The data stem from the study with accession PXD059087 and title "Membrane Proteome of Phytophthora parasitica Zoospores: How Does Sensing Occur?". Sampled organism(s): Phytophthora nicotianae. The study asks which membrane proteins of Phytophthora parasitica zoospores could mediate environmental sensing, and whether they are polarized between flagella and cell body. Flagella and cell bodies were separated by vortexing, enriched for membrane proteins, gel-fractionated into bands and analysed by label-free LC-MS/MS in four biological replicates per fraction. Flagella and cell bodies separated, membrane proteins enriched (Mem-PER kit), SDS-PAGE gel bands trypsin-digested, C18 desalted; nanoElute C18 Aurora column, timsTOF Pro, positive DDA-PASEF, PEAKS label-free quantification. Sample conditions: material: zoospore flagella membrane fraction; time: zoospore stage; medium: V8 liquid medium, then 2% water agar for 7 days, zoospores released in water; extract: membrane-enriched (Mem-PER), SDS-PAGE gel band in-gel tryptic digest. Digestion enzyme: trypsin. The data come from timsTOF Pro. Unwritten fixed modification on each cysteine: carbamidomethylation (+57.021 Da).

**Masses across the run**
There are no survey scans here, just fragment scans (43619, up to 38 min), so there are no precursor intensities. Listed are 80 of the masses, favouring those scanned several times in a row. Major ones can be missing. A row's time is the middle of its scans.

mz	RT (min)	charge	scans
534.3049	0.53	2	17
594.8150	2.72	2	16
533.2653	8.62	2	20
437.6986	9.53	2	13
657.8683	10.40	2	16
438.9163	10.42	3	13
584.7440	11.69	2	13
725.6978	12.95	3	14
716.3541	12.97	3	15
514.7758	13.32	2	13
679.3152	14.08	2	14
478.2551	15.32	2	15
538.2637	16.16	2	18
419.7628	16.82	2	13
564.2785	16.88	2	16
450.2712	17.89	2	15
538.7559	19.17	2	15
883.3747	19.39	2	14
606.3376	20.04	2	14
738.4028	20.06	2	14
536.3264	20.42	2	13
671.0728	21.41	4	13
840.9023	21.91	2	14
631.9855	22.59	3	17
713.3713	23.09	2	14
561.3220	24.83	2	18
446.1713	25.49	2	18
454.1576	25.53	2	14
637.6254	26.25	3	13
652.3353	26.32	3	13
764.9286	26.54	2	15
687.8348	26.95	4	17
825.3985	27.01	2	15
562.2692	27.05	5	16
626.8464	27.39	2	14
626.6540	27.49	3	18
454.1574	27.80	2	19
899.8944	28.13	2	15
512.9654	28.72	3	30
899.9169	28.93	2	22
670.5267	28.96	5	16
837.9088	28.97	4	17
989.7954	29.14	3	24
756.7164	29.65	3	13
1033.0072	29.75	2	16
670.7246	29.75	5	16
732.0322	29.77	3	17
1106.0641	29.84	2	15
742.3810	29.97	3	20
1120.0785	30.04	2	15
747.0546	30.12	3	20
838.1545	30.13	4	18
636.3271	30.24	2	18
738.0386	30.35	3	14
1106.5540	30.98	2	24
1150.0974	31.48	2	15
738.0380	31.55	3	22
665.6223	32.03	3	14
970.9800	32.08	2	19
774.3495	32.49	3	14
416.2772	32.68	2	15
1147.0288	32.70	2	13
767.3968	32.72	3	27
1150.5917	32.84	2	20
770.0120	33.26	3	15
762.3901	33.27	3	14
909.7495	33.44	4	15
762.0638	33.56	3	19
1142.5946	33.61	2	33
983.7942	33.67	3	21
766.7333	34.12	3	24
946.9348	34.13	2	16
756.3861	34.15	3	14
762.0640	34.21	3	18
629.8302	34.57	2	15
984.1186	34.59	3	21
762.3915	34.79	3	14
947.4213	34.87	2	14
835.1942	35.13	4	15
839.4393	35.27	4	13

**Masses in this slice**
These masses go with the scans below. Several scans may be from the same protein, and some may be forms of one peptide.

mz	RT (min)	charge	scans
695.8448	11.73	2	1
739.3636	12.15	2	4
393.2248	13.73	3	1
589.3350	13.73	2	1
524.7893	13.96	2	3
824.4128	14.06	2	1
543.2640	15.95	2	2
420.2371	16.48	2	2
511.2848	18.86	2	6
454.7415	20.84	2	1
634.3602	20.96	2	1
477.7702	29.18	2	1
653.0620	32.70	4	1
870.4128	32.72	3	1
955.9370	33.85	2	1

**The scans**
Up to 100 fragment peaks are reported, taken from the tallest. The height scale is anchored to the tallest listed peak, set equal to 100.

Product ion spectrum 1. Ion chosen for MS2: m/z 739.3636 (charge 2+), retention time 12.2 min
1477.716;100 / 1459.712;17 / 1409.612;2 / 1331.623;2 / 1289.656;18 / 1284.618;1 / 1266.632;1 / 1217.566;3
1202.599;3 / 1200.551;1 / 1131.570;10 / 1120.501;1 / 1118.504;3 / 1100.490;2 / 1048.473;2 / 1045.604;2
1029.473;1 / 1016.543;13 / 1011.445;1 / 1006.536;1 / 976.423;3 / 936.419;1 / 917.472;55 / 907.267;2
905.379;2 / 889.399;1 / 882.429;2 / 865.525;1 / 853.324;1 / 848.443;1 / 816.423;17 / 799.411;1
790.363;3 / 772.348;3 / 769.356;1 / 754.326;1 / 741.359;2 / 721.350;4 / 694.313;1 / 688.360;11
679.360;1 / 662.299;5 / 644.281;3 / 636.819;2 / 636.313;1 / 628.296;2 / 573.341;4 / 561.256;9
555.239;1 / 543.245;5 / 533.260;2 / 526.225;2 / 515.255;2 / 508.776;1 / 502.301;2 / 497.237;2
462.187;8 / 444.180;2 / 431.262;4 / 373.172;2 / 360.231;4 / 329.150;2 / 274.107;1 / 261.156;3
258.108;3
Sequence: STSADVTQDAAAVNK, probability 99%
Protein: Protein disulfide-isomerase (L915_20410, W2HVF7)
Peak labels: 261.156 -> y2, 360.231 -> y3, 431.262 -> y4, 502.301 -> y5, 573.341 -> y6, 688.360 -> y7, 816.423 -> y8, 917.472 -> y9, 1016.543 -> y10, 508.776 -> y10++, 1131.570 -> y11, 1202.599 -> y12, 1289.656 -> y13, 462.187 -> b5, 561.256 -> b6, 662.299 -> b7, 790.363 -> b8, 905.379 -> b9, 976.423 -> b10, 1118.504 -> b12, 1217.566 -> b13, 1331.623 -> b14, 799.411 -> y8-NH3, 636.313 -> y13-H2O++, 636.819 -> y13-NH3++, 258.108 -> b3-H2O, 329.150 -> b4-H2O, 444.180 -> b5-H2O, 543.245 -> b6-H2O, 644.281 -> b7-H2O, 772.348 -> b8-H2O, 1029.473 -> b11-H2O, 1100.490 -> b12-H2O, 1200.551 -> b13-NH3, 533.260 -> a6, 1477.716 -> precursor, 274.107 -> int. SAD, 373.172 -> int. SADV

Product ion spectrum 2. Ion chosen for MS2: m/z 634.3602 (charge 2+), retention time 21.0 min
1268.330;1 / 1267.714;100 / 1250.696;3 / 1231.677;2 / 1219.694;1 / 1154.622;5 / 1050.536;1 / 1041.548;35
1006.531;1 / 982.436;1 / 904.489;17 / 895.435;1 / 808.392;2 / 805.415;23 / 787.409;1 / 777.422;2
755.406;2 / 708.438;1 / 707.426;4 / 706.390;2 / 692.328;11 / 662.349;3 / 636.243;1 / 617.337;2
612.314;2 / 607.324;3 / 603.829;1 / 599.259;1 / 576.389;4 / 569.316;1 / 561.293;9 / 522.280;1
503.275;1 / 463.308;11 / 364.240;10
Sequence: LLHVIMPSTEK, probability 99%
Protein: Protein disulfide-isomerase (L915_20410, W2HVF7)
Peak labels: 561.293 -> y5, 692.328 -> y6, 805.415 -> y7, 904.489 -> y8, 1041.548 -> y9, 1154.622 -> y10, 364.240 -> b3, 463.308 -> b4, 576.389 -> b5, 707.426 -> b6, 787.409 -> y7-H2O, 569.316 -> y10-NH3++, 1267.714 -> precursor

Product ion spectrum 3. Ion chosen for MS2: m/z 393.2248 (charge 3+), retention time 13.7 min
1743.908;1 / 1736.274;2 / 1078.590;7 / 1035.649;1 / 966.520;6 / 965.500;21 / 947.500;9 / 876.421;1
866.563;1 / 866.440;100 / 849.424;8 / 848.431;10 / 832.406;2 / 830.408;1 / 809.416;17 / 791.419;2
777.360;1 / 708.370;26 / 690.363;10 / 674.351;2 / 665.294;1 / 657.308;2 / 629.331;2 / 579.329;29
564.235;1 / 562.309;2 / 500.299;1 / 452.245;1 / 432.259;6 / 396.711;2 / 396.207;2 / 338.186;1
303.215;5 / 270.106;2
Sequence: VIVGTEFEKR, probability 99%
Protein: Protein disulfide-isomerase (L915_20410, W2HVF7)
Peak labels: 303.215 -> y2, 432.259 -> y3, 579.329 -> y4, 708.370 -> y5, 809.416 -> y6, 866.440 -> y7, 965.500 -> y8, 1078.590 -> y9, 562.309 -> y4-NH3, 690.363 -> y5-H2O, 791.419 -> y6-H2O, 396.207 -> y6-H2O++, 848.431 -> y7-H2O, 849.424 -> y7-NH3, 947.500 -> y8-H2O

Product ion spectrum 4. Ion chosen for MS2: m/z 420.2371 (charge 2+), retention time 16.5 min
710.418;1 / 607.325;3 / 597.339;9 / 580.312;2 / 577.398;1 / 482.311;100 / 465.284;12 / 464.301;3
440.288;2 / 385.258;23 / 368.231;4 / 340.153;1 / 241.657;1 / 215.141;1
Sequence: ELDPPIR, probability 99%
Protein: Protein disulfide-isomerase (L915_20410, W2HVF7)
Peak labels: 385.258 -> y3, 482.311 -> y4, 241.657 -> y4++, 597.339 -> y5, 710.418 -> y6, 368.231 -> y3-NH3, 464.301 -> y4-H2O, 465.284 -> y4-NH3, 580.312 -> y5-NH3, 340.153 -> b3-H2O, 215.141 -> a2

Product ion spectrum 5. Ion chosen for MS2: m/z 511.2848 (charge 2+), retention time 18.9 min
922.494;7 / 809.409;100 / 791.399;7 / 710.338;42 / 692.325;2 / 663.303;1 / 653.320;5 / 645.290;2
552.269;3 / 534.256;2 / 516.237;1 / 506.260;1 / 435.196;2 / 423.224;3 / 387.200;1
Against scan 3, this peptide measures about 156.10 Da lighter. Moved by the same mass: that scan's y4 to 423.224 (y3 here), y5 to 552.269 (y4 here), y6 to 653.320 (y5 here), y7 to 710.338 (y6 here), y8 to 809.409 (y7 here).
Sequence: VIVGTEFEK, probability 99%
Protein: Protein disulfide-isomerase (L915_20410, W2HVF7)
Peak labels: 423.224 -> y3, 552.269 -> y4, 653.320 -> y5, 710.338 -> y6, 809.409 -> y7, 922.494 -> y8, 534.256 -> y4-H2O, 692.325 -> y6-H2O, 791.399 -> y7-H2O

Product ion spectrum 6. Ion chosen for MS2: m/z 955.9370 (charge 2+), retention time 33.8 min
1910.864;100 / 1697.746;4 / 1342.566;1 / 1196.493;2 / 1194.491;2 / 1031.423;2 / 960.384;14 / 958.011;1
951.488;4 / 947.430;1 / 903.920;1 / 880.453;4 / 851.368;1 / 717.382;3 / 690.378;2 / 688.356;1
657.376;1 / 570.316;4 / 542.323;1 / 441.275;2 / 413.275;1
Sequence: DVLLEFYAPW(ox)CGHCK, probability 30%; or DVLLEFYAPWCGH(ox)CK, probability 5%; or something else, probability 65%
Same sequence; the site is what is uncertain.
Protein: Protein disulfide-isomerase (L915_20410, W2HVF7), if the peptide is right
Peak labels (top candidate): 960.384 -> y7, 1031.423 -> y8, 1194.491 -> y9, 441.275 -> b4, 570.316 -> b5, 717.382 -> b6, 880.453 -> b7, 951.488 -> b8, 413.275 -> a4, 542.323 -> a5, 947.430 -> precursor-NH3++, 1910.864 -> precursor

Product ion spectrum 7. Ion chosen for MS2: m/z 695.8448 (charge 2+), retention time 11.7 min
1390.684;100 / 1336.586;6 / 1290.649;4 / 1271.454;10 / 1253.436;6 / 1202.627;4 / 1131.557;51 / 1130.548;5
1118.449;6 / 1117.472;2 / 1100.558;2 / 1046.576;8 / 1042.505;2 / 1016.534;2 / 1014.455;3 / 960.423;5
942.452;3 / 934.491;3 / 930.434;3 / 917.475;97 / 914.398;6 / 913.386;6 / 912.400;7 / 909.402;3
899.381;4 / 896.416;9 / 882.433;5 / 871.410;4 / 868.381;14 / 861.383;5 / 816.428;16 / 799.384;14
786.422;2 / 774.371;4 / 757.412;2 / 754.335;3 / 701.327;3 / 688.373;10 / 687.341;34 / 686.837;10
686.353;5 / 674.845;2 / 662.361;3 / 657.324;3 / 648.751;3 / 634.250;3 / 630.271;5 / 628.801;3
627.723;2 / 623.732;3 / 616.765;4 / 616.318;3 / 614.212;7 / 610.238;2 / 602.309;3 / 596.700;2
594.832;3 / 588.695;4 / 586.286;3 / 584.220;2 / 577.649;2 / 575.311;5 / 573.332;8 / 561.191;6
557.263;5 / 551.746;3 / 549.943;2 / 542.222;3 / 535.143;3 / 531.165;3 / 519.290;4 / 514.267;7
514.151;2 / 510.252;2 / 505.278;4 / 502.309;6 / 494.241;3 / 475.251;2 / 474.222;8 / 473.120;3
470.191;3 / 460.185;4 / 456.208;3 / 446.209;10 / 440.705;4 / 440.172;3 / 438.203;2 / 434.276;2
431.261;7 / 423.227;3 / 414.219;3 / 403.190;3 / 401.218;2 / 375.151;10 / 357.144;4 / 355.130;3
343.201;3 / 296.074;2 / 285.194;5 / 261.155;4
Against scan 1, the neutral mass is about 87.04 Da lighter. Shared peaks include that scan's y2, y4, y6, y7, y8, y9, y10 and y11. Shifted by that mass: that scan's b5 to 375.151 (b4 here), b6 to 474.222 (b5 here), b13 to 1130.548 (b12 here).
Sequence: TSADVTQDAAAVNK, probability 99%
Protein: Protein disulfide-isomerase (L915_20410, W2HVF7)
Peak labels: 261.155 -> y2, 431.261 -> y4, 573.332 -> y6, 688.373 -> y7, 816.428 -> y8, 917.475 -> y9, 1016.534 -> y10, 1131.557 -> y11, 375.151 -> b4, 474.222 -> b5, 960.423 -> b10, 1130.548 -> b12, 343.201 -> y3-NH3, 799.384 -> y8-NH3, 357.144 -> b4-H2O, 456.208 -> b5-H2O, 557.263 -> b6-H2O, 1014.455 -> b11-NH3, 686.837 -> precursor-H2O++, 687.341 -> precursor-NH3++, 1390.684 -> precursor

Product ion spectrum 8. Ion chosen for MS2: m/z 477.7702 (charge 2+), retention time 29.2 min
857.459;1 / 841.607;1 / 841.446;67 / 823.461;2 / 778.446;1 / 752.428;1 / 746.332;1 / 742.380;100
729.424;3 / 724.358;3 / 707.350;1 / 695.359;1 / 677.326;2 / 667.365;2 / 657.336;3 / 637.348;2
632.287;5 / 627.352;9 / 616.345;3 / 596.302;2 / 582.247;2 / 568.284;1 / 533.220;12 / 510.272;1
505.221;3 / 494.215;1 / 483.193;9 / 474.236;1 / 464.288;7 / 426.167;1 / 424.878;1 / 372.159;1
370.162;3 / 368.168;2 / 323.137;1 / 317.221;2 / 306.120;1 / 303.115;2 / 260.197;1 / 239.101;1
Sequence: IVDYFGLK, probability 99%
Protein: Protein disulfide-isomerase (L915_20410, W2HVF7)
Peak labels: 260.197 -> y2, 317.221 -> y3, 464.288 -> y4, 627.352 -> y5, 742.380 -> y6, 841.446 -> y7, 677.326 -> b6-H2O, 426.167 -> int. DYF

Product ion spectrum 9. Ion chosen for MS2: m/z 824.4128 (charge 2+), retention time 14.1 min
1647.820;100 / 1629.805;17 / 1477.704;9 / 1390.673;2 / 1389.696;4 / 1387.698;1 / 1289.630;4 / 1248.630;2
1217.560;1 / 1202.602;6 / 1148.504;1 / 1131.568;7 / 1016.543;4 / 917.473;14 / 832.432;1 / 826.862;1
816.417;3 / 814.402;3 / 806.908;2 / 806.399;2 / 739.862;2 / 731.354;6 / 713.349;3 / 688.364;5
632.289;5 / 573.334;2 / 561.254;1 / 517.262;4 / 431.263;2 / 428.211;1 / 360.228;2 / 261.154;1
Against scan 1, the neutral mass is about 170.10 Da heavier. Shared peaks include that scan's y6, y7, y8, y9, y10, y11, y12 and y13. Shifted by that mass: scan 1's b5 to 632.289 (b7 here), b6 to 731.354 (b8 here).
Sequence: VASTSADVTQDAAAVNK, probability 99%
Protein: Protein disulfide-isomerase (L915_20410, W2HVF7)
Peak labels: 261.154 -> y2, 360.228 -> y3, 431.263 -> y4, 573.334 -> y6, 688.364 -> y7, 816.417 -> y8, 917.473 -> y9, 1016.543 -> y10, 1131.568 -> y11, 1202.602 -> y12, 1289.630 -> y13, 1390.673 -> y14, 1477.704 -> y15, 517.262 -> b6, 632.289 -> b7, 731.354 -> b8, 1217.560 -> b13, 428.211 -> b5-H2O, 713.349 -> b8-H2O, 814.402 -> b9-H2O, 1647.820 -> precursor

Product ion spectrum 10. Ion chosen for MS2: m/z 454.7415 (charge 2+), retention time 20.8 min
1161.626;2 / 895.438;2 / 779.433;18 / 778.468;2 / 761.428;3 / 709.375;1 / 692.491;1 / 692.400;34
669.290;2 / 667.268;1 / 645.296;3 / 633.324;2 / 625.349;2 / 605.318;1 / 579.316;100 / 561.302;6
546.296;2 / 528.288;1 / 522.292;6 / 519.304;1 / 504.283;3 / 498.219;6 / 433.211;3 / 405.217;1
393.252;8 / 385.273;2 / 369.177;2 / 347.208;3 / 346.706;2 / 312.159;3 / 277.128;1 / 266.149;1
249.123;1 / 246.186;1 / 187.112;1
Sequence: ESLGEFVK, probability 99%
Protein: Protein disulfide-isomerase (L915_20410, W2HVF7)
Peak labels: 246.186 -> y2, 393.252 -> y3, 522.292 -> y4, 579.316 -> y5, 692.400 -> y6, 346.706 -> y6++, 779.433 -> y7, 504.283 -> y4-H2O, 561.302 -> y5-H2O, 761.428 -> y7-H2O, 312.159 -> b3-H2O, 369.177 -> b4-H2O, 498.219 -> b5-H2O, 645.296 -> b6-H2O, 433.211 -> int. GEFV

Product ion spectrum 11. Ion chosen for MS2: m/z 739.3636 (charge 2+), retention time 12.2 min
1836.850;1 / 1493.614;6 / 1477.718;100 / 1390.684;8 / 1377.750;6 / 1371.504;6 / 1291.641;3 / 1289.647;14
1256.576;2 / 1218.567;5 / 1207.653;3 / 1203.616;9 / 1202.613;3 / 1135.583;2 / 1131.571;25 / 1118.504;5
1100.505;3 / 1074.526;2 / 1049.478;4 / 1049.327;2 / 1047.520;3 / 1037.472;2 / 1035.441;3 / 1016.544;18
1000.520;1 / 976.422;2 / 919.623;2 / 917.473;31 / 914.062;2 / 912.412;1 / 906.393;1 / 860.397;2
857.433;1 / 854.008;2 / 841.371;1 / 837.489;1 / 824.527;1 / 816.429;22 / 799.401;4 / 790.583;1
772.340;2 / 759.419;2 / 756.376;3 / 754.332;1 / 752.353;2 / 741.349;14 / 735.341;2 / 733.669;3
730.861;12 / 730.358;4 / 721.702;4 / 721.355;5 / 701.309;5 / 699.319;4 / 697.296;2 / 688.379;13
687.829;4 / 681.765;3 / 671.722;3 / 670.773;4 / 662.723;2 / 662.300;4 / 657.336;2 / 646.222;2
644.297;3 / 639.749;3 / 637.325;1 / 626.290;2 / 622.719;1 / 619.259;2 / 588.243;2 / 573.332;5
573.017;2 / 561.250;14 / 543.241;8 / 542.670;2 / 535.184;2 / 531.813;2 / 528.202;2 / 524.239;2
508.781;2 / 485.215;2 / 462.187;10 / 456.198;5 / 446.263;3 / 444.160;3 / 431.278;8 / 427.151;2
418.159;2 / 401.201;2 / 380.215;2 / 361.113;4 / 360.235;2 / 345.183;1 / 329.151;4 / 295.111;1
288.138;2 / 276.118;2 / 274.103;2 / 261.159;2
The same precursor as scan 1 and at about the same time. Shared peaks include scan 1's y6, y8, y9, y10, y10++, y11, y12 and y13.
Sequence: STSADVTQDAAAVNK, probability 99%
Protein: Protein disulfide-isomerase (L915_20410, W2HVF7)
Peak labels: 261.159 -> y2, 573.332 -> y6, 688.379 -> y7, 816.429 -> y8, 917.473 -> y9, 1016.544 -> y10, 508.781 -> y10++, 1131.571 -> y11, 1202.613 -> y12, 1289.647 -> y13, 1390.684 -> y14, 276.118 -> b3, 462.187 -> b5, 561.250 -> b6, 662.300 -> b7, 976.422 -> b10, 1118.504 -> b12, 799.401 -> y8-NH3, 329.151 -> b4-H2O, 543.241 -> b6-H2O, 644.297 -> b7-H2O, 772.340 -> b8-H2O, 1100.505 -> b12-H2O, 730.358 -> precursor-H2O++, 730.861 -> precursor-NH3++, 1477.718 -> precursor, 274.103 -> int. SAD

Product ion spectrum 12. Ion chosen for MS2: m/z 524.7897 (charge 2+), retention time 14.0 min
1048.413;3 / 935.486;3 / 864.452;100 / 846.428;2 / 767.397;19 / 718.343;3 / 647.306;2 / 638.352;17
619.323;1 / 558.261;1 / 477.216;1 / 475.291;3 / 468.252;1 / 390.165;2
Sequence: LAPEYSVAAK, probability 99%
Protein: Protein disulfide-isomerase (L915_20410, W2HVF7)
Peak labels: 475.291 -> y5, 638.352 -> y6, 767.397 -> y7, 864.452 -> y8, 935.486 -> y9, 468.252 -> y9++, 846.428 -> y8-H2O, 390.165 -> int. PEY, 647.306 -> int. PEYSVA

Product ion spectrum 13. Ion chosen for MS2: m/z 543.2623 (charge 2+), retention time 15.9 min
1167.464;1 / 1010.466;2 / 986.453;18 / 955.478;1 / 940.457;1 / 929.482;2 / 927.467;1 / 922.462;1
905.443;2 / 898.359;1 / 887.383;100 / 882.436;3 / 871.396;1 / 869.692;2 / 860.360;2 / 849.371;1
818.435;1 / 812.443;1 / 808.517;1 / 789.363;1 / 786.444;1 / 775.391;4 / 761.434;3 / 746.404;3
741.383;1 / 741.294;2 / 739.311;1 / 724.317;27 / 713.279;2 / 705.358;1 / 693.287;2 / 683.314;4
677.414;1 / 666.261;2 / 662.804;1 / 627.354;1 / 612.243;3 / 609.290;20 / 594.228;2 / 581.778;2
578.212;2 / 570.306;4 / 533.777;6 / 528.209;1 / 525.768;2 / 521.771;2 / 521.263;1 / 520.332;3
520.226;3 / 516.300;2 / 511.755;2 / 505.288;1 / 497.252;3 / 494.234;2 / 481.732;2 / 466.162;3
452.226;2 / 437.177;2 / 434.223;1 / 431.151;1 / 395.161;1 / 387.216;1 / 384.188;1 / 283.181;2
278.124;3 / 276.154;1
Sequence: VVYDGEFEK, probability 99%
Protein: Protein disulfide-isomerase (L915_20410, W2HVF7)
Peak labels: 276.154 -> y2, 609.290 -> y5, 724.317 -> y6, 887.383 -> y7, 986.453 -> y8

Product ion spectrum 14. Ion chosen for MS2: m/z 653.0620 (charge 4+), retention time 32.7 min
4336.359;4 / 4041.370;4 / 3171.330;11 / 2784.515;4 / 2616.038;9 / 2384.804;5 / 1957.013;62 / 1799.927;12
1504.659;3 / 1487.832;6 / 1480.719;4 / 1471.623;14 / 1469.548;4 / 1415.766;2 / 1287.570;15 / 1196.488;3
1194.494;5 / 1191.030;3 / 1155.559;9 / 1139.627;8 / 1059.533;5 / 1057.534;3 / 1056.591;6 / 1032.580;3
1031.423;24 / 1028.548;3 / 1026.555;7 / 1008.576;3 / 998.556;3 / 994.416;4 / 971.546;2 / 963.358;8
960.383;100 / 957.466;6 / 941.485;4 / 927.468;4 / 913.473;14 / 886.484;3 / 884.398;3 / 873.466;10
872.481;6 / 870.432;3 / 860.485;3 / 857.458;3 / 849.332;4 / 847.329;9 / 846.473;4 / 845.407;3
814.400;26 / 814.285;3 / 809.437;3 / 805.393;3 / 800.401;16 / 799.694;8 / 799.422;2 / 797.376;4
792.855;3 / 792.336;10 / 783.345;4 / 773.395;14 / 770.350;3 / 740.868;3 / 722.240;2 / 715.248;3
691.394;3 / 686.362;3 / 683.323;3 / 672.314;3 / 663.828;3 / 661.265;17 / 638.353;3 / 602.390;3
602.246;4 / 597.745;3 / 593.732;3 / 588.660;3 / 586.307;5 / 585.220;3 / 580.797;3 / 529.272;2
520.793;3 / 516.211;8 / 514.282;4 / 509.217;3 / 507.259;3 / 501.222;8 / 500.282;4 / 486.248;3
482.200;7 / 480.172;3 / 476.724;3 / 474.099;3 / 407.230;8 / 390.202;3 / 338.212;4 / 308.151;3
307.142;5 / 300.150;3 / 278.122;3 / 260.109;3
Sequence: VIDNEKDVLLEFYAP(ox)WCGHCK, probability 55%; or VIDNEKDVLLEFYAPW(ox)CGHCK, probability 20%; or something else, probability 25%
Same sequence; the site is what is uncertain.
Protein: Protein disulfide-isomerase (L915_20410, W2HVF7), if the peptide is right
Peak labels (top candidate): 307.142 -> y2, 501.222 -> y4, 661.265 -> y5, 847.329 -> y6, 960.383 -> y7, 1031.423 -> y8, 516.211 -> y8++, 1194.494 -> y9, 597.745 -> y9++, 792.336 -> y12++, 799.694 -> y19+++, 814.400 -> b7, 913.473 -> b8, 1026.555 -> b9, 1139.627 -> b10, 1415.766 -> b12, 783.345 -> y12-H2O++, 797.376 -> b7-NH3, 998.556 -> a9, 390.202 -> int. LEF

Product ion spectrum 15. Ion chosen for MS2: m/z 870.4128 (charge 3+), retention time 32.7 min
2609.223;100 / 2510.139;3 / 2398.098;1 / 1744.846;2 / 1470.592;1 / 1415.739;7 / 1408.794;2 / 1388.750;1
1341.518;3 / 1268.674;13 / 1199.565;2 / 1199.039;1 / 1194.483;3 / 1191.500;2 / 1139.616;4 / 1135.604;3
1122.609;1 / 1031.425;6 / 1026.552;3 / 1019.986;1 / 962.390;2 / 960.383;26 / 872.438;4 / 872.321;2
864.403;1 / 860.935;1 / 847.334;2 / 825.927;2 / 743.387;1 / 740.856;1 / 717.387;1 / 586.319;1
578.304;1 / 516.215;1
Sequence: VIDNEKDVLLEFYAP(ox)WCGHCK, probability 50%; or VIDNEKDVLLEFYAPW(ox)CGHCK, probability 20%; or something else, probability 30%
Same sequence; the site is what is uncertain.
Protein: Protein disulfide-isomerase (L915_20410, W2HVF7), if the peptide is right
Peak labels (top candidate): 847.334 -> y6, 960.383 -> y7, 1031.425 -> y8, 516.215 -> y8++, 1194.483 -> y9, 1470.592 -> y11, 1019.986 -> y16++, 1199.039 -> y19++, 2510.139 -> y20, 1026.552 -> b9, 1139.616 -> b10, 1268.674 -> b11, 1415.739 -> b12, 1122.609 -> b10-NH3, 864.403 -> precursor-H2O+++, 2609.223 -> precursor

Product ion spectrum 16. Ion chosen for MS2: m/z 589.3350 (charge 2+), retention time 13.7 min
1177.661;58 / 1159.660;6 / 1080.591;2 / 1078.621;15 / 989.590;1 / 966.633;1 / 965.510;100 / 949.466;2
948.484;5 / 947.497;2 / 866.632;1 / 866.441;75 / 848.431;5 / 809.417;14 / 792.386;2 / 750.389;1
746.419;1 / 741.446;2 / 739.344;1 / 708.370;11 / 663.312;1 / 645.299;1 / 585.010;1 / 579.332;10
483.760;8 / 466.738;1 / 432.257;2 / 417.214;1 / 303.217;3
The same neutral mass as scan 3, at another charge and at about the same time. Shared peaks include that scan's y2, y3, y4, y5, y6, y7 and y8.
Sequence: VIVGTEFEKR, probability 99%
Protein: Protein disulfide-isomerase (L915_20410, W2HVF7)
Peak labels: 303.217 -> y2, 432.257 -> y3, 579.332 -> y4, 708.370 -> y5, 809.417 -> y6, 866.441 -> y7, 965.510 -> y8, 746.419 -> b7, 792.386 -> y6-NH3, 848.431 -> y7-H2O, 947.497 -> y8-H2O, 948.484 -> y8-NH3, 1177.661 -> precursor

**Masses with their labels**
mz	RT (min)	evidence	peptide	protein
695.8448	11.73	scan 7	TSADVTQDAAAVNK	Protein disulfide-isomerase (W2HVF7)
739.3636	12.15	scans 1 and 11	STSADVTQDAAAVNK	Protein disulfide-isomerase (W2HVF7)
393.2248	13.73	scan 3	VIVGTEFEKR	Protein disulfide-isomerase (W2HVF7)
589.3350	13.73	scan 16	VIVGTEFEKR	Protein disulfide-isomerase (W2HVF7)
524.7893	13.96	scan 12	LAPEYSVAAK	Protein disulfide-isomerase (W2HVF7)
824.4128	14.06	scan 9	VASTSADVTQDAAAVNK	Protein disulfide-isomerase (W2HVF7)
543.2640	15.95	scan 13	VVYDGEFEK	Protein disulfide-isomerase (W2HVF7)
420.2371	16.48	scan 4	ELDPPIR	Protein disulfide-isomerase (W2HVF7)
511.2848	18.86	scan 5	VIVGTEFEK	Protein disulfide-isomerase (W2HVF7)
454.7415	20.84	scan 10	ESLGEFVK	Protein disulfide-isomerase (W2HVF7)
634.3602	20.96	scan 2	LLHVIMPSTEK	Protein disulfide-isomerase (W2HVF7)
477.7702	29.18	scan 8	IVDYFGLK	Protein disulfide-isomerase (W2HVF7)
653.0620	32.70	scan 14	VIDNEKDVLLEFYAP(ox)WCGHCK (uncertain)	Protein disulfide-isomerase (W2HVF7), if the peptide is right
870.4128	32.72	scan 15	VIDNEKDVLLEFYAP(ox)WCGHCK (uncertain)	Protein disulfide-isomerase (W2HVF7), if the peptide is right
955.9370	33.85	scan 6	DVLLEFYAPW(ox)CGHCK (only a guess)	Protein disulfide-isomerase (W2HVF7), if the peptide is right

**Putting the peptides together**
- Scans 1, 2, 3, 4, 5, 7, 8, 9, 10, 11, 12, 13 and 16: 11 peptides of Protein disulfide-isomerase (L915_20410, W2HVF7). These scans cover residues 65-74, 78-84, 190-206, 218-234, 290-300, 302-309 and 380-389 of its 521 residues. Scans 6, 14 and 15 may belong here too.